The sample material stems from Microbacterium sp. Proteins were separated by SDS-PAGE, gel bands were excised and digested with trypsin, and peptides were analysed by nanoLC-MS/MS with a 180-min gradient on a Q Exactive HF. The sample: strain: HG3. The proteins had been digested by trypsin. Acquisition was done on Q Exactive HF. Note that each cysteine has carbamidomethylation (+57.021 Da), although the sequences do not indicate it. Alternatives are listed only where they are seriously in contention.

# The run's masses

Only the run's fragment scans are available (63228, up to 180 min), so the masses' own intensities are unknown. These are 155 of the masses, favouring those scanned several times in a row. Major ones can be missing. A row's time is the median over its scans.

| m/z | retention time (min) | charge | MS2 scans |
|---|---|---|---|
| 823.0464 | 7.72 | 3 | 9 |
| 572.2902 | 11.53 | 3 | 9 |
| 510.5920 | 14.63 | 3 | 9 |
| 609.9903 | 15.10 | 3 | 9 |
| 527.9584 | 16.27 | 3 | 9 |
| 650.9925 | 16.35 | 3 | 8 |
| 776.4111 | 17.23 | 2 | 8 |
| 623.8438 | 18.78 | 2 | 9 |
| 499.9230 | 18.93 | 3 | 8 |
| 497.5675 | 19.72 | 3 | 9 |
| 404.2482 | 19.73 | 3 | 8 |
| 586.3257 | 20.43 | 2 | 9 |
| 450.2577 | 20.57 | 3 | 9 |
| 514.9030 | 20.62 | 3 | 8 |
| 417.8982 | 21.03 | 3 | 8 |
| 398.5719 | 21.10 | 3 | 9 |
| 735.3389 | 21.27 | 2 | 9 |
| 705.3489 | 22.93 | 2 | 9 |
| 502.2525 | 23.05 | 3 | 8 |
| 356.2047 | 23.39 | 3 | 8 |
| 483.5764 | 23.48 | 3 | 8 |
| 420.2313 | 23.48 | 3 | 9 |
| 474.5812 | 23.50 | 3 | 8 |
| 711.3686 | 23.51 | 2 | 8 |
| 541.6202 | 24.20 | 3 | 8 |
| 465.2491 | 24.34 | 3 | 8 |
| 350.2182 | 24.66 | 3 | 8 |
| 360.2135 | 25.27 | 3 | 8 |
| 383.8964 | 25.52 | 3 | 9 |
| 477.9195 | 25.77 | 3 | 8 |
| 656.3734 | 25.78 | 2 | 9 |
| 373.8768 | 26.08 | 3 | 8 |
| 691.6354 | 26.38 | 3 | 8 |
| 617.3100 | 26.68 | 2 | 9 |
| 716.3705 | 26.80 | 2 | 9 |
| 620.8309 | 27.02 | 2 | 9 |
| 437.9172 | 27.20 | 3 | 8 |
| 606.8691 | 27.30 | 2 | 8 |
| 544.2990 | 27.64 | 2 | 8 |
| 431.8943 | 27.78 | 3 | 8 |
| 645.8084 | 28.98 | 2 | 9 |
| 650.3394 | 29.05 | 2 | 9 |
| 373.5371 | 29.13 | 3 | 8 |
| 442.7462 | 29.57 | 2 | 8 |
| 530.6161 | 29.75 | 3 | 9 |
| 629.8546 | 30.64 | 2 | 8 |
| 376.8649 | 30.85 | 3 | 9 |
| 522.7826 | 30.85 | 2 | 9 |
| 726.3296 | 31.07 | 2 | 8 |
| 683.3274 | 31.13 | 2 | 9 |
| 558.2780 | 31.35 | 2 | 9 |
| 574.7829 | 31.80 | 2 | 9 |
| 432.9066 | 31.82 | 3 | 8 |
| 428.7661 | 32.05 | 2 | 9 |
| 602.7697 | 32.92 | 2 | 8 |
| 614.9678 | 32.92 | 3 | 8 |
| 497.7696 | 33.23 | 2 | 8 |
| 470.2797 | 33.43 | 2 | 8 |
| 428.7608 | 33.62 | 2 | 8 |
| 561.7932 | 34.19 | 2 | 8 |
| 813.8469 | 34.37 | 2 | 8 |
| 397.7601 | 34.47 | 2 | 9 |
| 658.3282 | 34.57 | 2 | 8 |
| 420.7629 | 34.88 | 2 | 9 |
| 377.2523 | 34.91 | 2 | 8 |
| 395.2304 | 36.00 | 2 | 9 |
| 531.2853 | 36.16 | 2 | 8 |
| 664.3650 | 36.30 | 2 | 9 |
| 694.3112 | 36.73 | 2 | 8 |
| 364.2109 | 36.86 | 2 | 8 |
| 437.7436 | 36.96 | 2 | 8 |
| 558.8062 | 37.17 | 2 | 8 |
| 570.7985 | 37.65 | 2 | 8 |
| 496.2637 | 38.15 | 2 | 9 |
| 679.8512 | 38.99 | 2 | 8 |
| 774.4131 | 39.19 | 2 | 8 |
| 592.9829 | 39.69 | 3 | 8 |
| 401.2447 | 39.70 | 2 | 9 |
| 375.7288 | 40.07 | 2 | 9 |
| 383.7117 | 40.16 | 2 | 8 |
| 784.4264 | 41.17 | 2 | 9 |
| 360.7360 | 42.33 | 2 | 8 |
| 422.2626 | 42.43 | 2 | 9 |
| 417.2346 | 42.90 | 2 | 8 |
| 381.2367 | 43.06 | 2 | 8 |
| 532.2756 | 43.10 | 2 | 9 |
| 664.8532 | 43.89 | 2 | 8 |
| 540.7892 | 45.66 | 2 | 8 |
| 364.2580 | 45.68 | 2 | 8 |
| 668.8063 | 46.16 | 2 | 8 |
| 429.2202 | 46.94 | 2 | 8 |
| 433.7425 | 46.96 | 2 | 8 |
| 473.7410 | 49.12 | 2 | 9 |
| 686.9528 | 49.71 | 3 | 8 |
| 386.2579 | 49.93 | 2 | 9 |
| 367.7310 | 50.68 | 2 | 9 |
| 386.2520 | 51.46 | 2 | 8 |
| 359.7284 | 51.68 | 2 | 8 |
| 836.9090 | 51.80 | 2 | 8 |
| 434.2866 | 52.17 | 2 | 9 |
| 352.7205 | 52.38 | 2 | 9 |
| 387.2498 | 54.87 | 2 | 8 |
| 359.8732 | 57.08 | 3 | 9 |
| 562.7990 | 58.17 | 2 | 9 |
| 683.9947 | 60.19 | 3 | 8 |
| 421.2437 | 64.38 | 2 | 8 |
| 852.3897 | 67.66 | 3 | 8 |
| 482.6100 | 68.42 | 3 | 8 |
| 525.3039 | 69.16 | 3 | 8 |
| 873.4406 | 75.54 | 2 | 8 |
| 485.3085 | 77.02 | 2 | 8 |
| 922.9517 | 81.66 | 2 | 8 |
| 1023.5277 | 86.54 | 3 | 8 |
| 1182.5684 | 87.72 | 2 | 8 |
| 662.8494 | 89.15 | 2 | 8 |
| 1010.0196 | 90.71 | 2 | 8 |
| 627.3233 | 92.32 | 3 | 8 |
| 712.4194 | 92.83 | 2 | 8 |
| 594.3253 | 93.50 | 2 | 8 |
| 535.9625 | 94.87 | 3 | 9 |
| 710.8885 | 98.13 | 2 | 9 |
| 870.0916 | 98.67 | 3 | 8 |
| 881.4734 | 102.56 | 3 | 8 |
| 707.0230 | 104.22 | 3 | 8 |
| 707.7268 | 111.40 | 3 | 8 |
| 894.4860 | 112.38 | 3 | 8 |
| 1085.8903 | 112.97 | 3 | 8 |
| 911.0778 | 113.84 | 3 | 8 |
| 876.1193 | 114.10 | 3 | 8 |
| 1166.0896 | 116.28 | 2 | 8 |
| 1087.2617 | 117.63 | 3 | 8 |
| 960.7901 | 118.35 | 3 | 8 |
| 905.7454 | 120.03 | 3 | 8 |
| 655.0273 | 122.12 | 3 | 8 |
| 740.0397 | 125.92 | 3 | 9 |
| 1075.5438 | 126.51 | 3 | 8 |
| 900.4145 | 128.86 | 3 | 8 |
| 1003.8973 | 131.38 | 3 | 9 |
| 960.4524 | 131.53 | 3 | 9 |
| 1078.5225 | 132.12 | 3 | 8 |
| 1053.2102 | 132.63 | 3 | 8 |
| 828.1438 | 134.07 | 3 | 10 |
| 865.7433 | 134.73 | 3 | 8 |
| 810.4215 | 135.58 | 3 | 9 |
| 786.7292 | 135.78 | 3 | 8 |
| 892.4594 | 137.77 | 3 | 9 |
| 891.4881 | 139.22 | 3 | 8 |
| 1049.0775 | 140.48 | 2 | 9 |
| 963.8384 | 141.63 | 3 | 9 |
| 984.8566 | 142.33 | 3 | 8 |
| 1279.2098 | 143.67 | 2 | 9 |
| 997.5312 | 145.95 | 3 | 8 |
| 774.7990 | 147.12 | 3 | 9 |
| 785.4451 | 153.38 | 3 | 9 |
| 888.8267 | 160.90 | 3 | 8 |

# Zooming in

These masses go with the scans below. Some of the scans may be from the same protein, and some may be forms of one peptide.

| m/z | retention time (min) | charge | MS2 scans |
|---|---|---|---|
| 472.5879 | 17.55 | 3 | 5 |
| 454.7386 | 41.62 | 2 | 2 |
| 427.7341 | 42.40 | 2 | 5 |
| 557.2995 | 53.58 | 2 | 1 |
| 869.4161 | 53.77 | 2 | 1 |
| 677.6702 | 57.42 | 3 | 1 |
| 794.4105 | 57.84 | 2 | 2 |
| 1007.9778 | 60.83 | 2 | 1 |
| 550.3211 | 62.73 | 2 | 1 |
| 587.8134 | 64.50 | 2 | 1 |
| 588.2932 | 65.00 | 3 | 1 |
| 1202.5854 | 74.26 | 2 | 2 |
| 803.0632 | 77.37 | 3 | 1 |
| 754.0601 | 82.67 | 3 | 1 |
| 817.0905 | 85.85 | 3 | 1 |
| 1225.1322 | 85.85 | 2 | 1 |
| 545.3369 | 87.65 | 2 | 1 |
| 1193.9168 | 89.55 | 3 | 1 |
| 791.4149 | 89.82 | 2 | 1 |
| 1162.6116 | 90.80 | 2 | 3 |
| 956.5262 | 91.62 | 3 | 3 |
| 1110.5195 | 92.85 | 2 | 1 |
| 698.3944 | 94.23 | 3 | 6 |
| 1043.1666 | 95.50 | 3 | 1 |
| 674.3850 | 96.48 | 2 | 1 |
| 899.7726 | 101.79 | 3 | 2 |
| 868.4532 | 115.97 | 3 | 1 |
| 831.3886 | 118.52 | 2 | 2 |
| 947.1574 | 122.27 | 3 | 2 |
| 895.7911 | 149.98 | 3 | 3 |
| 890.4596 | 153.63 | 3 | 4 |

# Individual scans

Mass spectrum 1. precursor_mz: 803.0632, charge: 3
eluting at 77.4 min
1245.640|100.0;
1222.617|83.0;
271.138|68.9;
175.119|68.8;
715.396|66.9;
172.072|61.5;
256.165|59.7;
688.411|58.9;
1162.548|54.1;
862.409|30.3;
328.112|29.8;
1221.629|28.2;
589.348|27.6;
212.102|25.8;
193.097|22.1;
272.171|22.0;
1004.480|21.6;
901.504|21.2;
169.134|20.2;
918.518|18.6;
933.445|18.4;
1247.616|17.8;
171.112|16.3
Best candidate: RYGVAADEAASAPDDMVVAVFPR
Reliability: 90%
Alternatives: none found
Peaks accounted for:
1245.640|100.0 [y11];
1222.617|83.0 [?];
271.138|68.9 [?];
175.119|68.8 [y1];
715.396|66.9 [?];
172.072|61.5 [?];
256.165|59.7 [?];
688.411|58.9 [y6];
1162.548|54.1 [b12];
862.409|30.3 [b8];
328.112|29.8 [int PDD];
1221.629|28.2 [?];
589.348|27.6 [y5];
212.102|25.8 [?];
193.097|22.1 [?];
272.171|22.0 [y2];
1004.480|21.6 [b10];
901.504|21.2 [y8-NH3];
169.134|20.2 [?];
918.518|18.6 [y8];
933.445|18.4 [b9];
1247.616|17.8 [?];
171.112|16.3 [int VA]

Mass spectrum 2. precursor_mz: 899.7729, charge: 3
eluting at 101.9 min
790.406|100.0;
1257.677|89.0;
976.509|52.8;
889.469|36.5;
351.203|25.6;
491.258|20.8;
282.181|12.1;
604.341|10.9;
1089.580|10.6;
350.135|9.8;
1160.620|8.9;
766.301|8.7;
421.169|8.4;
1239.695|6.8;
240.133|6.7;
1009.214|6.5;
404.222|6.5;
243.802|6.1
Best candidate: SDFADTFTQVDAAAPALSVGELSTQR
Reliability: 90%
Alternatives: none found
From: Aminodeoxychorismate lyase (NMQ05_13780, A0ACD4B3C1, Microbacterium maritypicum)
Peaks accounted for:
790.406|100.0 [y7];
1257.677|89.0 [y12];
976.509|52.8 [y9];
889.469|36.5 [y8];
351.203|25.6 [?];
491.258|20.8 [y4];
282.181|12.1 [int PAL];
604.341|10.9 [y5];
1089.580|10.6 [y10];
350.135|9.8 [b3];
1160.620|8.9 [y11];
766.301|8.7 [b7-H2O];
421.169|8.4 [b4];
1239.695|6.8 [?];
240.133|6.7 [int AAP];
1009.214|6.5 [?];
404.222|6.5 [y3];
243.802|6.1 [?]

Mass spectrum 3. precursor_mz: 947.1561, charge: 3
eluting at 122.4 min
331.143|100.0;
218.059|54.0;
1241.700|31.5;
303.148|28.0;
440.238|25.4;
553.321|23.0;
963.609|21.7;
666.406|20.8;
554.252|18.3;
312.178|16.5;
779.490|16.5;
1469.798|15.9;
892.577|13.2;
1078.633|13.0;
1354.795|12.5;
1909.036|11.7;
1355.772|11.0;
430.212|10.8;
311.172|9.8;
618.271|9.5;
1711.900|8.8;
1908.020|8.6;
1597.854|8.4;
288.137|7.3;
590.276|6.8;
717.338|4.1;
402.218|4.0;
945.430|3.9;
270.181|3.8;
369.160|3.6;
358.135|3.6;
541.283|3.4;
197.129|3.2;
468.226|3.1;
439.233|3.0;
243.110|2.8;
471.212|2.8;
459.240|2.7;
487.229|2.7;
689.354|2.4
Best candidate: CGIVGMVGSAPVNQDIYDALLLLQHR
Reliability: 99%
Alternatives: none found
From: Amidophosphoribosyltransferase (purF, A0A4Y4B4J9, Microbacterium maritypicum)
Peaks accounted for:
331.143|100.0 [b3];
218.059|54.0 [b2];
1241.700|31.5 [y10];
303.148|28.0 [a3];
440.238|25.4 [y3];
553.321|23.0 [y4];
963.609|21.7 [y8];
666.406|20.8 [y5];
554.252|18.3 [?];
312.178|16.5 [y2];
779.490|16.5 [y6];
1469.798|15.9 [y12];
892.577|13.2 [y7];
1078.633|13.0 [y9];
1354.795|12.5 [y11];
1909.036|11.7 [y16 isotope];
1355.772|11.0 [?];
430.212|10.8 [b4];
311.172|9.8 [int PVN];
618.271|9.5 [b6];
1711.900|8.8 [y14];
1908.020|8.6 [y16];
1597.854|8.4 [y13];
288.137|7.3 [int VGM];
590.276|6.8 [a6];
717.338|4.1 [b7];
402.218|4.0 [a4];
945.430|3.9 [?];
270.181|3.8 [int GIV];
369.160|3.6 [?];
358.135|3.6 [int NQD];
541.283|3.4 [?];
197.129|3.2 [int PV];
468.226|3.1 [?];
439.233|3.0 [int PVNQ];
243.110|2.8 [int NQ];
471.212|2.8 [?];
459.240|2.7 [a5];
487.229|2.7 [b5];
689.354|2.4 [?]

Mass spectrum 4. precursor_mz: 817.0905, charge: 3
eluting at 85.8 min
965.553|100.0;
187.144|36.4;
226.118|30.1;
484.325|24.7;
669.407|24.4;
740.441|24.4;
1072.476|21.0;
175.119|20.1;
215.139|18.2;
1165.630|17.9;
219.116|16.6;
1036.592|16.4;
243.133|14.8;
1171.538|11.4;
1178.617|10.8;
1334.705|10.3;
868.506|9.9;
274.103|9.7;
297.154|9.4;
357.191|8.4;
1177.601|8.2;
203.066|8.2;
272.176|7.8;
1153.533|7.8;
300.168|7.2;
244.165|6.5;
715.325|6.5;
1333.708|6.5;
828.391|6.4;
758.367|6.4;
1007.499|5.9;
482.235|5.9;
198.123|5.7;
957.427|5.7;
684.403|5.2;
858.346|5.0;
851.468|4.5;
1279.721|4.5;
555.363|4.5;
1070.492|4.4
Best candidate: TIEGAGGELEDVIEAPQAGQPLVR
Reliability: 99%
Alternatives: none found
Peaks accounted for:
965.553|100.0 [y9];
187.144|36.4 [a2];
226.118|30.1 [int PQ];
484.325|24.7 [y4];
669.407|24.4 [y6];
740.441|24.4 [y7];
1072.476|21.0 [b11];
175.119|20.1 [y1];
215.139|18.2 [b2];
1165.630|17.9 [y11];
219.116|16.6 [?];
1036.592|16.4 [y10];
243.133|14.8 [int IE];
1171.538|11.4 [b12];
1178.617|10.8 [?];
1334.705|10.3 [?];
868.506|9.9 [y8];
274.103|9.7 [?];
297.154|9.4 [int APQ];
357.191|8.4 [?];
1177.601|8.2 [?];
203.066|8.2 [?];
272.176|7.8 [?];
1153.533|7.8 [b12-H2O];
300.168|7.2 [?];
244.165|6.5 [?];
715.325|6.5 [b8];
1333.708|6.5 [?];
828.391|6.4 [?];
758.367|6.4 [?];
1007.499|5.9 [?];
482.235|5.9 [int PQAGQ];
198.123|5.7 [int PQ-CO];
957.427|5.7 [?];
684.403|5.2 [?];
858.346|5.0 [?];
851.468|4.5 [y8-NH3];
1279.721|4.5 [?];
555.363|4.5 [?];
1070.492|4.4 [?]

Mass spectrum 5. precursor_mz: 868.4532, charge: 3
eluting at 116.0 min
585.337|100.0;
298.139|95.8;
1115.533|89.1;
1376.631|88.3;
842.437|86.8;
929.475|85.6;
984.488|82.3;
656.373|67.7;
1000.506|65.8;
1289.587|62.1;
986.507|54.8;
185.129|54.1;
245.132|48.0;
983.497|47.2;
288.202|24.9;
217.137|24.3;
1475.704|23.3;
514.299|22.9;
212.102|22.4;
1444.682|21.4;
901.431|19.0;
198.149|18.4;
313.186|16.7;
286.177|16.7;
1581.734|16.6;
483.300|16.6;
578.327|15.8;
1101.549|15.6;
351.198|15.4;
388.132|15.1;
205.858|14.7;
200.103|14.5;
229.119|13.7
Best candidate: LMVEQTFIGATALLDASGEAPAELR
Reliability: 90%
Alternatives: none found
Peaks accounted for:
585.337|100.0 [y5];
298.139|95.8 [int EAP];
1115.533|89.1 [y11];
1376.631|88.3 [?];
842.437|86.8 [y8];
929.475|85.6 [y9];
984.488|82.3 [?];
656.373|67.7 [y6];
1000.506|65.8 [y10];
1289.587|62.1 [?];
986.507|54.8 [?];
185.129|54.1 [?];
245.132|48.0 [b2];
983.497|47.2 [?];
288.202|24.9 [y2];
217.137|24.3 [a2];
1475.704|23.3 [?];
514.299|22.9 [?];
212.102|22.4 [?];
1444.682|21.4 [?];
901.431|19.0 [?];
198.149|18.4 [?];
313.186|16.7 [?];
286.177|16.7 [int TAL];
1581.734|16.6 [?];
483.300|16.6 [?];
578.327|15.8 [?];
1101.549|15.6 [?];
351.198|15.4 [?];
388.132|15.1 [?];
205.858|14.7 [?];
200.103|14.5 [?];
229.119|13.7 [int VE]
Probably co-isolated: ALFTTIAVLGAAVSGMDAAHEGFQVK, charge 3, m/z 868.79; its peaks: 185.129 b2 | 578.327 y5 | 986.507 y9 | 1289.587 y12 | 1376.631 y13 | 1475.704 y14

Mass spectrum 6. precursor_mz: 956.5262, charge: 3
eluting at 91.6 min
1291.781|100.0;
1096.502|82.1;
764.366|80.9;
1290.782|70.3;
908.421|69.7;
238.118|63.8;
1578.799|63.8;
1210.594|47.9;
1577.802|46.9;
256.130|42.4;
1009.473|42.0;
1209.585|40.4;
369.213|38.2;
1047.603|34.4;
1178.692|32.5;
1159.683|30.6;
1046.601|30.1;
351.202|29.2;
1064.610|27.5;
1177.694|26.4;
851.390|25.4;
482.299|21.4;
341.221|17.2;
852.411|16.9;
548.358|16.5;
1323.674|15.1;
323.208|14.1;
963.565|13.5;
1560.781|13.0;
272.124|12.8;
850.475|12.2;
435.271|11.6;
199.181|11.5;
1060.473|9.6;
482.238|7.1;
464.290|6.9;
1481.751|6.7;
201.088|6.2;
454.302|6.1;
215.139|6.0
Best candidate: LIAHLSQSLTLLPGTLISTGSPGGAGYSR
Reliability: 99%
Alternatives: none found
Peaks accounted for:
1291.781|100.0 [b12 isotope];
1096.502|82.1 [y12];
764.366|80.9 [y8];
1290.782|70.3 [b12];
908.421|69.7 [y10];
238.118|63.8 [int PGT-H2O];
1578.799|63.8 [y17 isotope];
1210.594|47.9 [y13 isotope];
1577.802|46.9 [y17];
256.130|42.4 [int PGT];
1009.473|42.0 [y11];
1209.585|40.4 [y13];
369.213|38.2 [int LPGT];
1047.603|34.4 [b10-NH3];
1178.692|32.5 [b11 isotope];
1159.683|30.6 [b11-H2O];
1046.601|30.1 [b10-H2O];
351.202|29.2 [?];
1064.610|27.5 [b10];
1177.694|26.4 [b11];
851.390|25.4 [y9];
482.299|21.4 [int PGTLI];
341.221|17.2 [?];
852.411|16.9 [?];
548.358|16.5 [b5];
1323.674|15.1 [?];
323.208|14.1 [?];
963.565|13.5 [b9];
1560.781|13.0 [y17-NH3];
272.124|12.8 [?];
850.475|12.2 [b8];
435.271|11.6 [b4];
199.181|11.5 [a2];
1060.473|9.6 [?];
482.238|7.1 [y4];
464.290|6.9 [?];
1481.751|6.7 [?];
201.088|6.2 [?];
454.302|6.1 [?];
215.139|6.0 [int LT]

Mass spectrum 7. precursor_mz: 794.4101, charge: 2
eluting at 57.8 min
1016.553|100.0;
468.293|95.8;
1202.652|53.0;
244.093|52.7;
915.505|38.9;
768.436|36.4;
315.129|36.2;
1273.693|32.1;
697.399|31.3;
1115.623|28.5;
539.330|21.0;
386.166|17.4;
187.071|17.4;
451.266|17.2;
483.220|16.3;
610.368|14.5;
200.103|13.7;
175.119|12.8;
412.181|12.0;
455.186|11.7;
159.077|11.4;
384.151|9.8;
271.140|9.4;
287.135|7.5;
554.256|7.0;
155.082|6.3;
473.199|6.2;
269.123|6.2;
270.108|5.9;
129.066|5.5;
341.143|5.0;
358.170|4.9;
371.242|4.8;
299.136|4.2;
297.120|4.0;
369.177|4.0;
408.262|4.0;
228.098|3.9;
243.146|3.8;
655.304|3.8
Best candidate: DAGAASVTFASAAPPVR
Reliability: 99%
Alternatives: none found
From: Amidophosphoribosyltransferase (purF, A0A4Y4B4J9, Microbacterium maritypicum)
Peaks accounted for:
1016.553|100.0 [y10];
468.293|95.8 [y4];
1202.652|53.0 [y12];
244.093|52.7 [b3];
915.505|38.9 [y9];
768.436|36.4 [y8];
315.129|36.2 [b4];
1273.693|32.1 [y13];
697.399|31.3 [y7];
1115.623|28.5 [y11];
539.330|21.0 [y5];
386.166|17.4 [b5];
187.071|17.4 [b2];
451.266|17.2 [y4-NH3];
483.220|16.3 [?];
610.368|14.5 [y6];
200.103|13.7 [int AGA];
175.119|12.8 [y1];
412.181|12.0 [?];
455.186|11.7 [b6-H2O];
159.077|11.4 [a2];
384.151|9.8 [?];
271.140|9.4 [int AGAA];
287.135|7.5 [a4];
554.256|7.0 [b7-H2O];
155.082|6.3 [?];
473.199|6.2 [b6];
269.123|6.2 [?];
270.108|5.9 [?];
129.066|5.5 [int AG];
341.143|5.0 [?];
358.170|4.9 [a5];
371.242|4.8 [y3];
299.136|4.2 [?];
297.120|4.0 [b4-H2O];
369.177|4.0 [?];
408.262|4.0 [?];
228.098|3.9 [?];
243.146|3.8 [?];
655.304|3.8 [b8-H2O]

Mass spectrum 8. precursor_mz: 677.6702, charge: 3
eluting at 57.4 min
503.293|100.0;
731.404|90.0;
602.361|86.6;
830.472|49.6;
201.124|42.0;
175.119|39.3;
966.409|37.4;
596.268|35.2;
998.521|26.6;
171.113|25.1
Best candidate: NPPSAEPGTDYAVEVGTAVR via the M+1 peak
Reliability: 90%
Alternatives: none found
Peaks accounted for:
503.293|100.0 [y5];
731.404|90.0 [y7];
602.361|86.6 [y6];
830.472|49.6 [y8];
201.124|42.0 [?];
175.119|39.3 [y1];
966.409|37.4 [b10];
596.268|35.2 [b6];
998.521|26.6 [?];
171.113|25.1 [int AV]

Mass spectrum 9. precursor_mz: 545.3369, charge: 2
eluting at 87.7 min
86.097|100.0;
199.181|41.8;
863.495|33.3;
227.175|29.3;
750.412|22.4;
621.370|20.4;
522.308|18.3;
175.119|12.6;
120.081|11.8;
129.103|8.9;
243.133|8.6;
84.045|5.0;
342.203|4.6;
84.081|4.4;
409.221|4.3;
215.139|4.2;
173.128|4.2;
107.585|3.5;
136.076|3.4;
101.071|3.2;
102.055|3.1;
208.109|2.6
Best candidate: LLLEVLAYR
Reliability: 99%
Alternatives: none found
From: TetR/AcrR family transcriptional regulator (NMQ05_01780, A0ACD4B6S3, Microbacterium maritypicum)
Peaks accounted for:
86.097|100.0 [immonium L/I];
199.181|41.8 [a2];
863.495|33.3 [y7];
227.175|29.3 [b2];
750.412|22.4 [y6];
621.370|20.4 [y5];
522.308|18.3 [y4];
175.119|12.6 [y1];
120.081|11.8 [?];
129.103|8.9 [?];
243.133|8.6 [int LE];
84.045|5.0 [immonium E-H2O];
342.203|4.6 [int LEV];
84.081|4.4 [?];
409.221|4.3 [y3];
215.139|4.2 [int LE-CO];
173.128|4.2 [?];
107.585|3.5 [?];
136.076|3.4 [immonium Y];
101.071|3.2 [?];
102.055|3.1 [immonium E];
208.109|2.6 [?]

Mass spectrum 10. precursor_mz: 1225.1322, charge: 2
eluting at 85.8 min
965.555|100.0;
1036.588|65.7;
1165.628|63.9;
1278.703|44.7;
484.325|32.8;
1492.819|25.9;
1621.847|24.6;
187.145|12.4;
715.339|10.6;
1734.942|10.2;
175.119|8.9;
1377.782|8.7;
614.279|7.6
The same neutral mass as scan 4, at another charge and at about the same time. Recurring here: scan 4's y1, y4, y9, y10 and y11.
Best candidate: TIEGAGGELEDVIEAPQAGQPLVR
Reliability: 90%
Alternatives: none found
Peaks accounted for:
965.555|100.0 [y9];
1036.588|65.7 [y10];
1165.628|63.9 [y11];
1278.703|44.7 [y12];
484.325|32.8 [y4];
1492.819|25.9 [y14];
1621.847|24.6 [y15];
187.145|12.4 [a2];
715.339|10.6 [?];
1734.942|10.2 [y16];
175.119|8.9 [y1];
1377.782|8.7 [y13];
614.279|7.6 [?]

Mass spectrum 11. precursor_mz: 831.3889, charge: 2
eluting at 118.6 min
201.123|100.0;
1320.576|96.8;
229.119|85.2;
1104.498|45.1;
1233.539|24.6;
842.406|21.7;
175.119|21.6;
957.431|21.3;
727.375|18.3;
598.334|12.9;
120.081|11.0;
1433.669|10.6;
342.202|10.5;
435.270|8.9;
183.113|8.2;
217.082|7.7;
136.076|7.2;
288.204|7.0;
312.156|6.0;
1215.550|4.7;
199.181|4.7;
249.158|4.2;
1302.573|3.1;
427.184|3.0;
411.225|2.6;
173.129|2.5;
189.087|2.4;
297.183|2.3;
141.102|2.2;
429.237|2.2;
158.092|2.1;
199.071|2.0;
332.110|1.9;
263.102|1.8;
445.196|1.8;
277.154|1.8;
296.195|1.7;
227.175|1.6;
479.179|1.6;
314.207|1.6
Best candidate: DLISEFDDEYFLR
Reliability: 99%
Alternatives: none found
Peaks accounted for:
201.123|100.0 [a2];
1320.576|96.8 [y10];
229.119|85.2 [b2];
1104.498|45.1 [y8];
1233.539|24.6 [y9];
842.406|21.7 [y6];
175.119|21.6 [y1];
957.431|21.3 [y7];
727.375|18.3 [y5];
598.334|12.9 [y4];
120.081|11.0 [immonium F];
1433.669|10.6 [y11];
342.202|10.5 [b3];
435.270|8.9 [y3];
183.113|8.2 [?];
217.082|7.7 [int SE];
136.076|7.2 [immonium Y];
288.204|7.0 [y2];
312.156|6.0 [?];
1215.550|4.7 [y9-H2O];
199.181|4.7 [int LI-CO];
249.158|4.2 [?];
1302.573|3.1 [y10-H2O];
427.184|3.0 [?];
411.225|2.6 [b4-H2O];
173.129|2.5 [?];
189.087|2.4 [int SE-CO];
297.183|2.3 [?];
141.102|2.2 [?];
429.237|2.2 [b4];
158.092|2.1 [y1-NH3];
199.071|2.0 [int SE-H2O];
332.110|1.9 [?];
263.102|1.8 [int FD];
445.196|1.8 [?];
277.154|1.8 [?];
296.195|1.7 [?];
227.175|1.6 [int LI];
479.179|1.6 [int SEFD];
314.207|1.6 [a3]

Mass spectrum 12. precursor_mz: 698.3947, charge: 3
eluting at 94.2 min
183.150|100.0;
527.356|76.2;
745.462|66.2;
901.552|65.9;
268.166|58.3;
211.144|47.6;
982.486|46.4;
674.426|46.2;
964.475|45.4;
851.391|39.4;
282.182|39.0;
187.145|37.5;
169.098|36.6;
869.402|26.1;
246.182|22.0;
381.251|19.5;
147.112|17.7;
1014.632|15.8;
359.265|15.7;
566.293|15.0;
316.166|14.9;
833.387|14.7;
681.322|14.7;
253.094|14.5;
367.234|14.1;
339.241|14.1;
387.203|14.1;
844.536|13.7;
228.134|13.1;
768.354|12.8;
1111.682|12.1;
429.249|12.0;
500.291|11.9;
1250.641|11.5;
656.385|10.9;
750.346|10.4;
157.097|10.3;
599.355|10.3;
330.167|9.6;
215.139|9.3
Best candidate: TLDVHDSTLPLGVAFPAIVK
Reliability: 99%
Alternatives: none found
Peaks accounted for:
183.150|100.0 [int LP-CO];
527.356|76.2 [y5];
745.462|66.2 [y7];
901.552|65.9 [y9];
268.166|58.3 [int PLG];
211.144|47.6 [int LP];
982.486|46.4 [b9];
674.426|46.2 [y6];
964.475|45.4 [b9-H2O];
851.391|39.4 [b8-H2O];
282.182|39.0 [int PAI];
187.145|37.5 [a2];
169.098|36.6 [int PA];
869.402|26.1 [b8];
246.182|22.0 [y2];
381.251|19.5 [int LPLG];
147.112|17.7 [y1];
1014.632|15.8 [y10];
359.265|15.7 [y3];
566.293|15.0 [b5];
316.166|14.9 [int AFP];
833.387|14.7 [?];
681.322|14.7 [b6];
253.094|14.5 [int HD];
367.234|14.1 [int PLGV];
339.241|14.1 [?];
387.203|14.1 [int AFPA];
844.536|13.7 [y8];
228.134|13.1 [int GVA];
768.354|12.8 [b7];
1111.682|12.1 [y11];
429.249|12.0 [int FPAI];
500.291|11.9 [?];
1250.641|11.5 [?];
656.385|10.9 [?];
750.346|10.4 [b7-H2O];
157.097|10.3 [int GV];
599.355|10.3 [?];
330.167|9.6 [b3];
215.139|9.3 [b2]

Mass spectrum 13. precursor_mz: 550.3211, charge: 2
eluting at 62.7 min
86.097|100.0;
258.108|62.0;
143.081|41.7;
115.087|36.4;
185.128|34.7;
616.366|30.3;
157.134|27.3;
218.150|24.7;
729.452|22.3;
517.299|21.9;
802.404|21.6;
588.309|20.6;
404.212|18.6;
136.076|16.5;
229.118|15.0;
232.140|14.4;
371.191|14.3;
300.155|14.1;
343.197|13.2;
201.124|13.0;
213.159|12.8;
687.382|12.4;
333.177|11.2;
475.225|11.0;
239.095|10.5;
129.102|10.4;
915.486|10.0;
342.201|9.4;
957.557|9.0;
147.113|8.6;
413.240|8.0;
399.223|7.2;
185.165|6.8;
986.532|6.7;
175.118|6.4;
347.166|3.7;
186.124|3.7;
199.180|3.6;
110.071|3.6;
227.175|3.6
Best candidate: AADLLVIADAK
Reliability: 99%
Alternatives: none found
Peaks accounted for:
86.097|100.0 [immonium L/I];
258.108|62.0 [b3];
143.081|41.7 [b2];
115.087|36.4 [a2];
185.128|34.7 [?];
616.366|30.3 [y6];
157.134|27.3 [?];
218.150|24.7 [y2];
729.452|22.3 [y7];
517.299|21.9 [y5];
802.404|21.6 [?];
588.309|20.6 [?];
404.212|18.6 [y4];
136.076|16.5 [?];
229.118|15.0 [int DL];
232.140|14.4 [?];
371.191|14.3 [b4];
300.155|14.1 [int ADL];
343.197|13.2 [a4];
201.124|13.0 [y2-NH3];
213.159|12.8 [int LV];
687.382|12.4 [?];
333.177|11.2 [y3];
475.225|11.0 [?];
239.095|10.5 [?];
129.102|10.4 [y1-H2O];
915.486|10.0 [?];
342.201|9.4 [int DLL];
957.557|9.0 [y9];
147.113|8.6 [y1];
413.240|8.0 [?];
399.223|7.2 [int VIAD];
185.165|6.8 [int LV-CO];
986.532|6.7 [?];
175.118|6.4 [?];
347.166|3.7 [?];
186.124|3.7 [?];
199.180|3.6 [int LL-CO];
110.071|3.6 [?];
227.175|3.6 [int LL]
Probably co-isolated: LALDVLQDGR, charge 2, m/z 550.31; its peaks: 175.118 y1 | 185.128 b2 | 232.140 y2 | 347.166 y3 | 413.240 b4 | 475.225 y4 | 588.309 y5 | 687.382 y6 | 802.404 y7 | 915.486 y8

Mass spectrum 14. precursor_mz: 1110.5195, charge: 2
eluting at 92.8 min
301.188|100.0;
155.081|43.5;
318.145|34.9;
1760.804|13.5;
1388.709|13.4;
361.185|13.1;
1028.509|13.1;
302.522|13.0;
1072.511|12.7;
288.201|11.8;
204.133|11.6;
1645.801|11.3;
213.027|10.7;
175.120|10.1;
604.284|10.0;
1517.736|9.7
Best candidate: GPYAADGAEGFGVYFIDSTPGK via the M+1 peak
Reliability: 60%
Alternatives: something else, 40%
Peaks accounted for:
301.188|100.0 [y3];
155.081|43.5 [b2];
318.145|34.9 [b3];
1760.804|13.5 [?];
1388.709|13.4 [?];
361.185|13.1 [int GFGV];
1028.509|13.1 [?];
302.522|13.0 [?];
1072.511|12.7 [y21-H2O^2+];
288.201|11.8 [?];
204.133|11.6 [y2];
1645.801|11.3 [?];
213.027|10.7 [?];
175.120|10.1 [?];
604.284|10.0 [y6];
1517.736|9.7 [?]

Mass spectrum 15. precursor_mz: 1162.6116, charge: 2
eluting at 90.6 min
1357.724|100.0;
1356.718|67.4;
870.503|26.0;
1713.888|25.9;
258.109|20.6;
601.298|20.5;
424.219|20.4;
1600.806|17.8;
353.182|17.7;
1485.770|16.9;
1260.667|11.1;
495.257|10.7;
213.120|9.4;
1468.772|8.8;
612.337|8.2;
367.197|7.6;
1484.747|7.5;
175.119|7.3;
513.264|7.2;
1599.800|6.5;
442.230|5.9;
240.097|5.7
Best candidate: EQLAAVLDQPPYEPITGVEVR
Reliability: 90%
Alternatives: none found
Peaks accounted for:
1357.724|100.0 [y12 isotope];
1356.718|67.4 [y12];
870.503|26.0 [y8];
1713.888|25.9 [?];
258.109|20.6 [b2];
601.298|20.5 [?];
424.219|20.4 [b4-H2O];
1600.806|17.8 [?];
353.182|17.7 [b3-H2O];
1485.770|16.9 [?];
1260.667|11.1 [?];
495.257|10.7 [b5-H2O];
213.120|9.4 [?];
1468.772|8.8 [?];
612.337|8.2 [b6];
367.197|7.6 [?];
1484.747|7.5 [?];
175.119|7.3 [y1];
513.264|7.2 [b5];
1599.800|6.5 [y14];
442.230|5.9 [b4];
240.097|5.7 [b2-H2O]

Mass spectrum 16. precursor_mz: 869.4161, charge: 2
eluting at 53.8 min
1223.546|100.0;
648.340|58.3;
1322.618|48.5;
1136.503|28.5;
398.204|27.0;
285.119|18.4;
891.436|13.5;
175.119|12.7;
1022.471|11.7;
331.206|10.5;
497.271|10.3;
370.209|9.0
Best candidate: GSGTLVSNMQDGPYGVR
Reliability: 99%
Alternatives: none found
Peaks accounted for:
1223.546|100.0 [y11];
648.340|58.3 [y6];
1322.618|48.5 [y12];
1136.503|28.5 [y10];
398.204|27.0 [b5-H2O];
285.119|18.4 [b4-H2O];
891.436|13.5 [y8];
175.119|12.7 [y1];
1022.471|11.7 [y9];
331.206|10.5 [y3];
497.271|10.3 [b6-H2O];
370.209|9.0 [?]

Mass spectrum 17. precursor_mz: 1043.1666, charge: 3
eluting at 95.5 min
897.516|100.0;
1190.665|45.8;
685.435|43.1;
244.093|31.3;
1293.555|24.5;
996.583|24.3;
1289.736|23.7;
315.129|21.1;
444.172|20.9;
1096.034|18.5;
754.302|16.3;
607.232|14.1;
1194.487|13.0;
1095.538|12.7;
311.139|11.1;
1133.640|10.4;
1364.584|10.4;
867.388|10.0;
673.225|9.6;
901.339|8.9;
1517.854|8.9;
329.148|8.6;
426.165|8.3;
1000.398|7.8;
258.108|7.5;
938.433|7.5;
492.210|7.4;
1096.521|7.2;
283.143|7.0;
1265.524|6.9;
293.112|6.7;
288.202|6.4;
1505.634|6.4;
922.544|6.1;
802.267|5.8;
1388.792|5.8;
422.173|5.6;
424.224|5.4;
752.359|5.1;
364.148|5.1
Best candidate: DAGAEYFLAPADNCDEVVGHVPDGLQVIR
Reliability: 99%
Alternatives: none found
Peaks accounted for:
897.516|100.0 [y8];
1190.665|45.8 [y11];
685.435|43.1 [y6];
244.093|31.3 [b3];
1293.555|24.5 [?];
996.583|24.3 [y9];
1289.736|23.7 [y12];
315.129|21.1 [b4];
444.172|20.9 [b5];
1096.034|18.5 [y20^2+ isotope];
754.302|16.3 [b7];
607.232|14.1 [b6];
1194.487|13.0 [?];
1095.538|12.7 [y20^2+];
311.139|11.1 [int YF];
1133.640|10.4 [y10];
1364.584|10.4 [?];
867.388|10.0 [b8];
673.225|9.6 [int PADNCD];
901.339|8.9 [?];
1517.854|8.9 [y14];
329.148|8.6 [int AGAE];
426.165|8.3 [b5-H2O];
1000.398|7.8 [?];
258.108|7.5 [int GAE];
938.433|7.5 [b9];
492.210|7.4 [?];
1096.521|7.2 [?];
283.143|7.0 [int YF-CO];
1265.524|6.9 [?];
293.112|6.7 [int EY];
288.202|6.4 [y2];
1505.634|6.4 [?];
922.544|6.1 [?];
802.267|5.8 [?];
1388.792|5.8 [y13];
422.173|5.6 [?];
424.224|5.4 [int YFL];
752.359|5.1 [?];
364.148|5.1 [int AEY]

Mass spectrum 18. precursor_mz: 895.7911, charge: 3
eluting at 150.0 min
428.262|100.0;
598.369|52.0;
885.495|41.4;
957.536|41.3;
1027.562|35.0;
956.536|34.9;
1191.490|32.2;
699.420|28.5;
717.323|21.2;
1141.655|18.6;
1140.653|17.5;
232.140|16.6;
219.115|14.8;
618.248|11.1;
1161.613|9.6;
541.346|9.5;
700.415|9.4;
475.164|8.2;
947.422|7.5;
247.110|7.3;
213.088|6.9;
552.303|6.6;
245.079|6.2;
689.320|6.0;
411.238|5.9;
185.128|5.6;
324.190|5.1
Best candidate: M[Oxidation]VNEQVTEEDIAAVIAAWTGIPVGR
Reliability: 99%
Alternatives: none found
Peaks accounted for:
428.262|100.0 [y4];
598.369|52.0 [y6];
885.495|41.4 [y8];
957.536|41.3 [y9 isotope];
1027.562|35.0 [y10];
956.536|34.9 [y9];
1191.490|32.2 [b10];
699.420|28.5 [y7];
717.323|21.2 [b6];
1141.655|18.6 [y11 isotope];
1140.653|17.5 [y11];
232.140|16.6 [y2];
219.115|14.8 [a2];
618.248|11.1 [b5];
1161.613|9.6 [?];
541.346|9.5 [y5];
700.415|9.4 [?];
475.164|8.2 [int TEED];
947.422|7.5 [b8];
247.110|7.3 [b2];
213.088|6.9 [?];
552.303|6.6 [?];
245.079|6.2 [int ED];
689.320|6.0 [?];
411.238|5.9 [y4-NH3];
185.128|5.6 [int IA];
324.190|5.1 [?]

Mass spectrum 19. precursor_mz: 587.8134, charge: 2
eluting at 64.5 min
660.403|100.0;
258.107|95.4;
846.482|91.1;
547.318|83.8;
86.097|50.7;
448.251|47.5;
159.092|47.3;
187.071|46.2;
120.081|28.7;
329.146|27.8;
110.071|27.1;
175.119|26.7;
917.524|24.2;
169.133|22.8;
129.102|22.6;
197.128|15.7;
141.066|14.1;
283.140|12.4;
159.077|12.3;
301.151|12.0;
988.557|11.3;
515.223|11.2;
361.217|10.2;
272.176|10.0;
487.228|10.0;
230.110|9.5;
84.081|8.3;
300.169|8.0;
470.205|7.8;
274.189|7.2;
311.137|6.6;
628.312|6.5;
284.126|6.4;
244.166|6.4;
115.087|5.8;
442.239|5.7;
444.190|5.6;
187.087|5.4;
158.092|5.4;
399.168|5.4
Best candidate: ADAAWLVSSVR
Reliability: 99%
Alternatives: none found
From: Aminodeoxychorismate lyase (NMQ05_13780, A0ACD4B3C1, Microbacterium maritypicum)
Peaks accounted for:
660.403|100.0 [y6];
258.107|95.4 [b3];
846.482|91.1 [y7];
547.318|83.8 [y5];
86.097|50.7 [immonium L/I];
448.251|47.5 [y4];
159.092|47.3 [immonium W];
187.071|46.2 [b2];
120.081|28.7 [?];
329.146|27.8 [b4];
110.071|27.1 [?];
175.119|26.7 [y1];
917.524|24.2 [y8];
169.133|22.8 [?];
129.102|22.6 [?];
197.128|15.7 [?];
141.066|14.1 [?];
283.140|12.4 [?];
159.077|12.3 [a2];
301.151|12.0 [a4];
988.557|11.3 [y9];
515.223|11.2 [b5];
361.217|10.2 [y3];
272.176|10.0 [int WL-CO];
487.228|10.0 [a5];
230.110|9.5 [a3];
84.081|8.3 [?];
300.169|8.0 [int WL];
470.205|7.8 [?];
274.189|7.2 [y2];
311.137|6.6 [b4-H2O];
628.312|6.5 [b6];
284.126|6.4 [?];
244.166|6.4 [?];
115.087|5.8 [?];
442.239|5.7 [?];
444.190|5.6 [int DAAW];
187.087|5.4 [?];
158.092|5.4 [y1-NH3];
399.168|5.4 [?]

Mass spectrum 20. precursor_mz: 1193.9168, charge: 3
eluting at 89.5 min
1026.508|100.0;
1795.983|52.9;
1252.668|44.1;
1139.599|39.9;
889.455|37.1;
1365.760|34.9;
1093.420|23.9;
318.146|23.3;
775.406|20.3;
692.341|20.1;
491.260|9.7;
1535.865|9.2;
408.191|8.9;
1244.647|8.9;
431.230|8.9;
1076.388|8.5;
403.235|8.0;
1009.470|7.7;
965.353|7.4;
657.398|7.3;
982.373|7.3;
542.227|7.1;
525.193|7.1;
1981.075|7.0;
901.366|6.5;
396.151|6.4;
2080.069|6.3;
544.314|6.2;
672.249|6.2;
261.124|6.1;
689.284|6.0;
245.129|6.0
Best candidate: GTASNEEEM[Oxidation]QPFYVNAPYGIILIHNGNLTNTR
Reliability: 90%
Alternatives: none found
From: Amidophosphoribosyltransferase (purF, A0A4Y4B4J9, Microbacterium maritypicum)
Peaks accounted for:
1026.508|100.0 [y9];
1795.983|52.9 [y16];
1252.668|44.1 [y11];
1139.599|39.9 [y10];
889.455|37.1 [y8];
1365.760|34.9 [y12];
1093.420|23.9 [b10];
318.146|23.3 [int PYG];
775.406|20.3 [y7];
692.341|20.1 [int PFYVNA];
491.260|9.7 [y4];
1535.865|9.2 [y14];
408.191|8.9 [int PFY];
1244.647|8.9 [?];
431.230|8.9 [int PYGI];
1076.388|8.5 [b10-NH3];
403.235|8.0 [?];
1009.470|7.7 [y9-NH3];
965.353|7.4 [b9];
657.398|7.3 [int PYGIIL];
982.373|7.3 [?];
542.227|7.1 [b6-H2O];
525.193|7.1 [?];
1981.075|7.0 [y18];
901.366|6.5 [?];
396.151|6.4 [?];
2080.069|6.3 [?];
544.314|6.2 [int PYGII];
672.249|6.2 [b7-NH3];
261.124|6.1 [int PY];
689.284|6.0 [b7];
245.129|6.0 [int PF]

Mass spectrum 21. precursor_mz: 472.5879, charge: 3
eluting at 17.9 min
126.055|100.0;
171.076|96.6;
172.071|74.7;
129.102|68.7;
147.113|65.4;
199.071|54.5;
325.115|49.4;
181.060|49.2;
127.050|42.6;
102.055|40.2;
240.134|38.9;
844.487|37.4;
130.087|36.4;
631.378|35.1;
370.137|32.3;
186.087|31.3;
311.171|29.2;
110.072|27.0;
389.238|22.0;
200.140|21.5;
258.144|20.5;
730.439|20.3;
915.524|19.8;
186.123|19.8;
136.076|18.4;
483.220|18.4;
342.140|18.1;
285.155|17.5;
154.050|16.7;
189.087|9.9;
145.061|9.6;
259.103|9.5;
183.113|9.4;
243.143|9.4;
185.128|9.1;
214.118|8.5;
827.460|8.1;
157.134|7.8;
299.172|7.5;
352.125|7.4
Best candidate: ESGNLANVNKLEK
Reliability: 99%
Alternatives: none found
From: Superoxide dismutase (NMQ05_07460, A0ACD4B9N3, Microbacterium maritypicum)
Peaks accounted for:
126.055|100.0 [?];
171.076|96.6 [?];
172.071|74.7 [?];
129.102|68.7 [y1-H2O];
147.113|65.4 [y1];
199.071|54.5 [b2-H2O];
325.115|49.4 [?];
181.060|49.2 [?];
127.050|42.6 [?];
102.055|40.2 [a1];
240.134|38.9 [?];
844.487|37.4 [y7];
130.087|36.4 [y1-NH3];
631.378|35.1 [y5];
370.137|32.3 [b4-H2O];
186.087|31.3 [?];
311.171|29.2 [?];
110.072|27.0 [?];
389.238|22.0 [y3];
200.140|21.5 [?];
258.144|20.5 [y2-H2O];
730.439|20.3 [y6];
915.524|19.8 [y8];
186.123|19.8 [?];
136.076|18.4 [?];
483.220|18.4 [b5-H2O];
342.140|18.1 [?];
285.155|17.5 [int GNL];
154.050|16.7 [?];
189.087|9.9 [a2];
145.061|9.6 [?];
259.103|9.5 [int SGN];
183.113|9.4 [?];
243.143|9.4 [?];
185.128|9.1 [?];
214.118|8.5 [?];
827.460|8.1 [y7-NH3];
157.134|7.8 [?];
299.172|7.5 [int NLA];
352.125|7.4 [?]

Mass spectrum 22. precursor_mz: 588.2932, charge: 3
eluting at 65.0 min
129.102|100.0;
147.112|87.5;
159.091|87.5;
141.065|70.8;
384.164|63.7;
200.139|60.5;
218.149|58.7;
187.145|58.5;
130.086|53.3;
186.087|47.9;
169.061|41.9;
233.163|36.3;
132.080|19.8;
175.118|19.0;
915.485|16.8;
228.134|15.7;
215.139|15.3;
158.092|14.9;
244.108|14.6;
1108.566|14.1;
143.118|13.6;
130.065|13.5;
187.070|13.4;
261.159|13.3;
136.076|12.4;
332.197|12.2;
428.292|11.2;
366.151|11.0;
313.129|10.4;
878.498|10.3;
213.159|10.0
Best candidate: ANGWNLNDMRYPLAK
Reliability: 90%
Alternatives: none found
Peaks accounted for:
129.102|100.0 [y1-H2O];
147.112|87.5 [y1];
159.091|87.5 [immonium W];
141.065|70.8 [?];
384.164|63.7 [?];
200.139|60.5 [y2-H2O];
218.149|58.7 [y2];
187.145|58.5 [?];
130.086|53.3 [y1-NH3];
186.087|47.9 [b2];
169.061|41.9 [b2-NH3];
233.163|36.3 [?];
132.080|19.8 [?];
175.118|19.0 [?];
915.485|16.8 [?];
228.134|15.7 [int NL];
215.139|15.3 [?];
158.092|14.9 [a2];
244.108|14.6 [int GW];
1108.566|14.1 [?];
143.118|13.6 [?];
130.065|13.5 [?];
187.070|13.4 [?];
261.159|13.3 [?];
136.076|12.4 [immonium Y];
332.197|12.2 [?];
428.292|11.2 [?];
366.151|11.0 [?];
313.129|10.4 [?];
878.498|10.3 [?];
213.159|10.0 [?]

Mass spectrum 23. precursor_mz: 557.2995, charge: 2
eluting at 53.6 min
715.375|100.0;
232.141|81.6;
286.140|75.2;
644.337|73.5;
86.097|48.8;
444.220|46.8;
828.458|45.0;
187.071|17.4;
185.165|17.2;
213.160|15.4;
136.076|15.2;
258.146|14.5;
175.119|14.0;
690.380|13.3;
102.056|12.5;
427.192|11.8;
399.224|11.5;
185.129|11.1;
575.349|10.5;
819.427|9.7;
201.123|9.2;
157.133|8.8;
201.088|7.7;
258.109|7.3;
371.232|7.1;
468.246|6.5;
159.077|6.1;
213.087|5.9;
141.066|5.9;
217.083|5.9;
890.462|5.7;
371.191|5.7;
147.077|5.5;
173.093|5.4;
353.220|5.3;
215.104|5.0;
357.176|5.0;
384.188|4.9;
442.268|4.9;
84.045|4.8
Best candidate: ADVLASLPDGR
Reliability: 99%
Alternatives: none found
Peaks accounted for:
715.375|100.0 [y7];
232.141|81.6 [y2];
286.140|75.2 [b3];
644.337|73.5 [y6];
86.097|48.8 [immonium L/I];
444.220|46.8 [y4];
828.458|45.0 [y8];
187.071|17.4 [b2];
185.165|17.2 [int VL-CO];
213.160|15.4 [int VL];
136.076|15.2 [?];
258.146|14.5 [a3];
175.119|14.0 [y1];
690.380|13.3 [?];
102.056|12.5 [?];
427.192|11.8 [y4-NH3];
399.224|11.5 [b4];
185.129|11.1 [int LA];
575.349|10.5 [?];
819.427|9.7 [?];
201.123|9.2 [int SL];
157.133|8.8 [int LA-CO];
201.088|7.7 [?];
258.109|7.3 [?];
371.232|7.1 [a4];
468.246|6.5 [?];
159.077|6.1 [a2];
213.087|5.9 [int PD];
141.066|5.9 [?];
217.083|5.9 [?];
890.462|5.7 [?];
371.191|5.7 [?];
147.077|5.5 [?];
173.093|5.4 [?];
353.220|5.3 [?];
215.104|5.0 [int DV];
357.176|5.0 [?];
384.188|4.9 [?];
442.268|4.9 [?];
84.045|4.8 [?]

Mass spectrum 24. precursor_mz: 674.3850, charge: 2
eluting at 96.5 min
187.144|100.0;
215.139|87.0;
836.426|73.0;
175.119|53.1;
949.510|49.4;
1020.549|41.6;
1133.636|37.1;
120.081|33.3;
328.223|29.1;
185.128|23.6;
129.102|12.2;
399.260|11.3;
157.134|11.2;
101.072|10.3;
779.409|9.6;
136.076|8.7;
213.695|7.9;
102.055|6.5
Best candidate: TLLALGTQLFDR
Reliability: 99%
Alternatives: none found
Peaks accounted for:
187.144|100.0 [a2];
215.139|87.0 [b2];
836.426|73.0 [y7];
175.119|53.1 [y1];
949.510|49.4 [y8];
1020.549|41.6 [y9];
1133.636|37.1 [y10];
120.081|33.3 [immonium F];
328.223|29.1 [b3];
185.128|23.6 [int LA];
129.102|12.2 [?];
399.260|11.3 [b4];
157.134|11.2 [int LA-CO];
101.072|10.3 [immonium Q];
779.409|9.6 [y6];
136.076|8.7 [?];
213.695|7.9 [?];
102.055|6.5 [?]

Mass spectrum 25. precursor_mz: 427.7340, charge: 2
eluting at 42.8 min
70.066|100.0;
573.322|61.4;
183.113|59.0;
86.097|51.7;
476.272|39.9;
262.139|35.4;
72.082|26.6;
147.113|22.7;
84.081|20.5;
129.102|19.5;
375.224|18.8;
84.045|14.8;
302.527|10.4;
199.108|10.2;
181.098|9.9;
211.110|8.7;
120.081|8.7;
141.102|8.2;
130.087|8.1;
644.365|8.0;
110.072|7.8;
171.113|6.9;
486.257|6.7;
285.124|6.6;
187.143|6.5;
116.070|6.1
Best candidate: [Gln->pyro-Glu]-QVAPTLDK
Reliability: 99%
Alternatives: none found
Peaks accounted for:
70.066|100.0 [immonium P];
573.322|61.4 [y5];
183.113|59.0 [a2];
86.097|51.7 [immonium L/I];
476.272|39.9 [y4];
262.139|35.4 [y2];
72.082|26.6 [immonium V];
147.113|22.7 [y1];
84.081|20.5 [immonium K-NH3];
129.102|19.5 [y1-H2O];
375.224|18.8 [y3];
84.045|14.8 [a1];
302.527|10.4 [?];
199.108|10.2 [int PT];
181.098|9.9 [int PT-H2O];
211.110|8.7 [b2];
120.081|8.7 [?];
141.102|8.2 [?];
130.087|8.1 [y1-NH3];
644.365|8.0 [y6];
110.072|7.8 [?];
171.113|6.9 [int VA];
486.257|6.7 [?];
285.124|6.6 [?];
187.143|6.5 [?];
116.070|6.1 [?]

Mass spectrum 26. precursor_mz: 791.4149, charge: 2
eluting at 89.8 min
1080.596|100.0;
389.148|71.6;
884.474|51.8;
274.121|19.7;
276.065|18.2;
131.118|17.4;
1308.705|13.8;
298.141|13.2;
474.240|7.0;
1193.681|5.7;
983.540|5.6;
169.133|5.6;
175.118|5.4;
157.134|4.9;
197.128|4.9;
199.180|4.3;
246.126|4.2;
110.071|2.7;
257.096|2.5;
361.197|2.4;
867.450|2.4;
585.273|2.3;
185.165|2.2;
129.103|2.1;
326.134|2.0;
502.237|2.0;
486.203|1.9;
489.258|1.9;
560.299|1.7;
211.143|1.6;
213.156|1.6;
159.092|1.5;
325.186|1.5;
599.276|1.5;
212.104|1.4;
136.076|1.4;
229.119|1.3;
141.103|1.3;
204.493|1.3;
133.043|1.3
Best candidate: LCDLPVPNLAQWR
Reliability: 99%
Alternatives: none found
From: Aminodeoxychorismate lyase (NMQ05_13780, A0ACD4B3C1, Microbacterium maritypicum)
Peaks accounted for:
1080.596|100.0 [y9];
389.148|71.6 [b3];
884.474|51.8 [y7];
274.121|19.7 [b2];
276.065|18.2 [int CD];
131.118|17.4 [?];
1308.705|13.8 [y11];
298.141|13.2 [?];
474.240|7.0 [a4];
1193.681|5.7 [y10];
983.540|5.6 [y8];
169.133|5.6 [int PV-CO];
175.118|5.4 [y1];
157.134|4.9 [?];
197.128|4.9 [int PV];
199.180|4.3 [?];
246.126|4.2 [a2];
110.071|2.7 [?];
257.096|2.5 [?];
361.197|2.4 [y2];
867.450|2.4 [y7-NH3];
585.273|2.3 [?];
185.165|2.2 [?];
129.103|2.1 [?];
326.134|2.0 [?];
502.237|2.0 [b4];
486.203|1.9 [int CDLP];
489.258|1.9 [y3];
560.299|1.7 [y4];
211.143|1.6 [int LP];
213.156|1.6 [?];
159.092|1.5 [immonium W];
325.186|1.5 [int PNL];
599.276|1.5 [b5];
212.104|1.4 [int PN];
136.076|1.4 [?];
229.119|1.3 [int DL];
141.103|1.3 [?];
204.493|1.3 [?];
133.043|1.3 [immonium C(cam)]

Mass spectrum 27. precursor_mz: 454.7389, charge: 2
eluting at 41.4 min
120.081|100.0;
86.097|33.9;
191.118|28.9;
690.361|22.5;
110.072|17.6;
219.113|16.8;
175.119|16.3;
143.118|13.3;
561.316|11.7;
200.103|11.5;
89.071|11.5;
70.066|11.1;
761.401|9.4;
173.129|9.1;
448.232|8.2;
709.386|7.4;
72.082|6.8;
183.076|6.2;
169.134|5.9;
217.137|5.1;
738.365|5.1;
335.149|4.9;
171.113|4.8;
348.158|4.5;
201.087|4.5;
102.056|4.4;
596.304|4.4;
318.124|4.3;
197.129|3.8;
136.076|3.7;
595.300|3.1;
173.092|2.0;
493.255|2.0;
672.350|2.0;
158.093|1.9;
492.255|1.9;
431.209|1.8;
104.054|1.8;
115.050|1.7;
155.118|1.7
Best candidate: FAELICR
Reliability: 99%
Alternatives: none found
Peaks accounted for:
120.081|100.0 [immonium F];
86.097|33.9 [immonium L/I];
191.118|28.9 [a2];
690.361|22.5 [y5];
110.072|17.6 [?];
219.113|16.8 [b2];
175.119|16.3 [y1];
143.118|13.3 [?];
561.316|11.7 [y4];
200.103|11.5 [?];
89.071|11.5 [?];
70.066|11.1 [?];
761.401|9.4 [y6];
173.129|9.1 [?];
448.232|8.2 [y3];
709.386|7.4 [?];
72.082|6.8 [?];
183.076|6.2 [int AE-H2O];
169.134|5.9 [?];
217.137|5.1 [?];
738.365|5.1 [?];
335.149|4.9 [y2];
171.113|4.8 [?];
348.158|4.5 [b3];
201.087|4.5 [int AE];
102.056|4.4 [immonium E];
596.304|4.4 [?];
318.124|4.3 [y2-NH3];
197.129|3.8 [?];
136.076|3.7 [?];
595.300|3.1 [?];
173.092|2.0 [int AE-CO];
493.255|2.0 [?];
672.350|2.0 [y5-H2O];
158.093|1.9 [y1-NH3];
492.255|1.9 [?];
431.209|1.8 [y3-NH3];
104.054|1.8 [?];
115.050|1.7 [?];
155.118|1.7 [?]

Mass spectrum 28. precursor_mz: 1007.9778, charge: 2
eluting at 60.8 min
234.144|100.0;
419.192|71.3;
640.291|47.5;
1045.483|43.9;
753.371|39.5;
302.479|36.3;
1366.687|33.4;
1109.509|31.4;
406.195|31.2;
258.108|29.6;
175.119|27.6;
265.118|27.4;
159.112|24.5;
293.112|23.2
Best candidate: YEGAEVDGDKVVLSFGDSK
Reliability: 90%
Alternatives: none found
Peaks accounted for:
234.144|100.0 [y2];
419.192|71.3 [?];
640.291|47.5 [y6];
1045.483|43.9 [?];
753.371|39.5 [y7];
302.479|36.3 [?];
1366.687|33.4 [y13];
1109.509|31.4 [?];
406.195|31.2 [y4];
258.108|29.6 [int EGA];
175.119|27.6 [?];
265.118|27.4 [a2];
159.112|24.5 [?];
293.112|23.2 [b2]

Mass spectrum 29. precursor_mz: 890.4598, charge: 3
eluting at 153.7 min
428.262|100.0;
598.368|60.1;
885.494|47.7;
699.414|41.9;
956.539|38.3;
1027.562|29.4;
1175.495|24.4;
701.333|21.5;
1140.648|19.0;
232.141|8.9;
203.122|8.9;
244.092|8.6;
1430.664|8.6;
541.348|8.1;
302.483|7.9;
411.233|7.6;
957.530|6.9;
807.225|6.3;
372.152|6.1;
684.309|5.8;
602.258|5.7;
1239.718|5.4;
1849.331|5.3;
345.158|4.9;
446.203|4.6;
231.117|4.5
Compared with scan 18, the neutral mass is about 15.99 Da lighter. The peaks in common include scan 18's y4, y5, y6, y7, y8, y9, y10 and y11. Shifted by that mass: scan 18's b2 to 231.117, b5 to 602.258, b6 to 701.333, b10 to 1175.495.
Best candidate: MVNEQVTEEDIAAVIAAWTGIPVGR
Reliability: 99%
Alternatives: none found
Peaks accounted for:
428.262|100.0 [y4];
598.368|60.1 [y6];
885.494|47.7 [y8];
699.414|41.9 [y7];
956.539|38.3 [y9];
1027.562|29.4 [y10];
1175.495|24.4 [b10];
701.333|21.5 [b6];
1140.648|19.0 [y11];
232.141|8.9 [y2];
203.122|8.9 [a2];
244.092|8.6 [int NE];
1430.664|8.6 [b13];
541.348|8.1 [y5];
302.483|7.9 [?];
411.233|7.6 [y4-NH3];
957.530|6.9 [?];
807.225|6.3 [?];
372.152|6.1 [int NEQ];
684.309|5.8 [b6-NH3];
602.258|5.7 [b5];
1239.718|5.4 [y12];
1849.331|5.3 [?];
345.158|4.9 [b3];
446.203|4.6 [?];
231.117|4.5 [b2]

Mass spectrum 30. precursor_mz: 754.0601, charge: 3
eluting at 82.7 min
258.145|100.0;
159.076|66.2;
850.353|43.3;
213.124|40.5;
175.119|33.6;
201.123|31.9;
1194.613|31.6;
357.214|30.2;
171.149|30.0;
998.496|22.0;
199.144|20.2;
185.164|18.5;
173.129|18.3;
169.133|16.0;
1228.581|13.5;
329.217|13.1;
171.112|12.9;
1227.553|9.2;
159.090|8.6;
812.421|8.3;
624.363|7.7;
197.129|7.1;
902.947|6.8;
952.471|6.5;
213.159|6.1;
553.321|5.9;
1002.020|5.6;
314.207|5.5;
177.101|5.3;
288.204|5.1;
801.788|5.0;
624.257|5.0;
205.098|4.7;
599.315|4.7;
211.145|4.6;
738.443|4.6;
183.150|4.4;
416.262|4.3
Best candidate: SAVVVDAEDRFTTMLAHQLR via the M+1 peak
Reliability: 90%
Alternatives: none found
Peaks accounted for:
258.145|100.0 [b3];
159.076|66.2 [b2];
850.353|43.3 [?];
213.124|40.5 [?];
175.119|33.6 [y1];
201.123|31.9 [?];
1194.613|31.6 [?];
357.214|30.2 [b4];
171.149|30.0 [?];
998.496|22.0 [?];
199.144|20.2 [?];
185.164|18.5 [?];
173.129|18.3 [?];
169.133|16.0 [?];
1228.581|13.5 [?];
329.217|13.1 [a4];
171.112|12.9 [?];
1227.553|9.2 [?];
159.090|8.6 [?];
812.421|8.3 [?];
624.363|7.7 [y5];
197.129|7.1 [?];
902.947|6.8 [?];
952.471|6.5 [?];
213.159|6.1 [?];
553.321|5.9 [y4];
1002.020|5.6 [?];
314.207|5.5 [?];
177.101|5.3 [?];
288.204|5.1 [y2];
801.788|5.0 [?];
624.257|5.0 [?];
205.098|4.7 [?];
599.315|4.7 [?];
211.145|4.6 [?];
738.443|4.6 [?];
183.150|4.4 [?];
416.262|4.3 [y3]

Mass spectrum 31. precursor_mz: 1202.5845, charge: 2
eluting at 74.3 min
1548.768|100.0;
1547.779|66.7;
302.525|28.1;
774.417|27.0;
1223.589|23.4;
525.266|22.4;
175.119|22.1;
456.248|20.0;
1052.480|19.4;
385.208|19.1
Best candidate: AELAAASAGDPDLAVYDGEVTAAAR
Reliability: 90%
Alternatives: none found
Peaks accounted for:
1548.768|100.0 [?];
1547.779|66.7 [y15];
302.525|28.1 [?];
774.417|27.0 [y8];
1223.589|23.4 [?];
525.266|22.4 [?];
175.119|22.1 [y1];
456.248|20.0 [b5];
1052.480|19.4 [y10];
385.208|19.1 [b4]

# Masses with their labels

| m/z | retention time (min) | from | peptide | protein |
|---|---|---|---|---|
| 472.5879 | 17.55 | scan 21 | ESGNLANVNKLEK | Superoxide dismutase (A0ACD4B9N3) |
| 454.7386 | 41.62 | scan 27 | FAELICR | - |
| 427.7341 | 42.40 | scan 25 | [Gln->pyro-Glu]-QVAPTLDK | - |
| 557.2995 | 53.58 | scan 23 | ADVLASLPDGR | - |
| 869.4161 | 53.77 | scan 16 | GSGTLVSNMQDGPYGVR | - |
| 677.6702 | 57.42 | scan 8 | NPPSAEPGTDYAVEVGTAVR via the M+1 peak | - |
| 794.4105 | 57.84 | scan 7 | DAGAASVTFASAAPPVR | purF |
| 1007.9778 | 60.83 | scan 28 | YEGAEVDGDKVVLSFGDSK | - |
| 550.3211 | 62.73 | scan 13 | AADLLVIADAK | - |
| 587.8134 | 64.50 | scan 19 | ADAAWLVSSVR | Aminodeoxychorismate lyase (A0ACD4B3C1) |
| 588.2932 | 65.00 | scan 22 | ANGWNLNDMRYPLAK | - |
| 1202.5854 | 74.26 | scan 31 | AELAAASAGDPDLAVYDGEVTAAAR | - |
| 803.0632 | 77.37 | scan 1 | RYGVAADEAASAPDDMVVAVFPR | - |
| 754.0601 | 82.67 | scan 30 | SAVVVDAEDRFTTMLAHQLR via the M+1 peak | - |
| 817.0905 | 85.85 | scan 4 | TIEGAGGELEDVIEAPQAGQPLVR | - |
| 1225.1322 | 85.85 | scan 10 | TIEGAGGELEDVIEAPQAGQPLVR | - |
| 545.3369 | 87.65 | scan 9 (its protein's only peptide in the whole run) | LLLEVLAYR | TetR/AcrR family transcriptional regulator (A0ACD4B6S3) (rests on one peptide) |
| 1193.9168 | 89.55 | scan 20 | GTASNEEEM[Oxidation]QPFYVNAPYGIILIHNGNLTNTR | purF |
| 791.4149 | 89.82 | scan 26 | LCDLPVPNLAQWR | Aminodeoxychorismate lyase (A0ACD4B3C1) |
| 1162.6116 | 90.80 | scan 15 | EQLAAVLDQPPYEPITGVEVR | - |
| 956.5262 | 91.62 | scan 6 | LIAHLSQSLTLLPGTLISTGSPGGAGYSR | - |
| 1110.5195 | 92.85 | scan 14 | GPYAADGAEGFGVYFIDSTPGK via the M+1 peak (uncertain) | - |
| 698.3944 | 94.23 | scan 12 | TLDVHDSTLPLGVAFPAIVK | - |
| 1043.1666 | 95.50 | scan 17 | DAGAEYFLAPADNCDEVVGHVPDGLQVIR | - |
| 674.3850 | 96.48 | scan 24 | TLLALGTQLFDR | - |
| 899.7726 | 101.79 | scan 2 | SDFADTFTQVDAAAPALSVGELSTQR | Aminodeoxychorismate lyase (A0ACD4B3C1) |
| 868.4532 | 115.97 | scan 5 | LMVEQTFIGATALLDASGEAPAELR | - |
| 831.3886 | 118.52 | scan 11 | DLISEFDDEYFLR | - |
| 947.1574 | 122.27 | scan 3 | CGIVGMVGSAPVNQDIYDALLLLQHR | purF |
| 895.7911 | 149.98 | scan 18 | M[Oxidation]VNEQVTEEDIAAVIAAWTGIPVGR | - |
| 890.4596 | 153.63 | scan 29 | MVNEQVTEEDIAAVIAAWTGIPVGR | - |

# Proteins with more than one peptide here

- Scans 2, 19 and 26: 3 peptides of Aminodeoxychorismate lyase (NMQ05_13780, A0ACD4B3C1, Microbacterium maritypicum). These scans cover residues 19-44, 75-87 and 252-262 of its 294 residues.
- Scans 3, 7 and 20: 3 peptides of Amidophosphoribosyltransferase (purF, A0A4Y4B4J9, Microbacterium maritypicum). These scans cover residues 2-27, 79-110 and 391-407 of its 490 residues.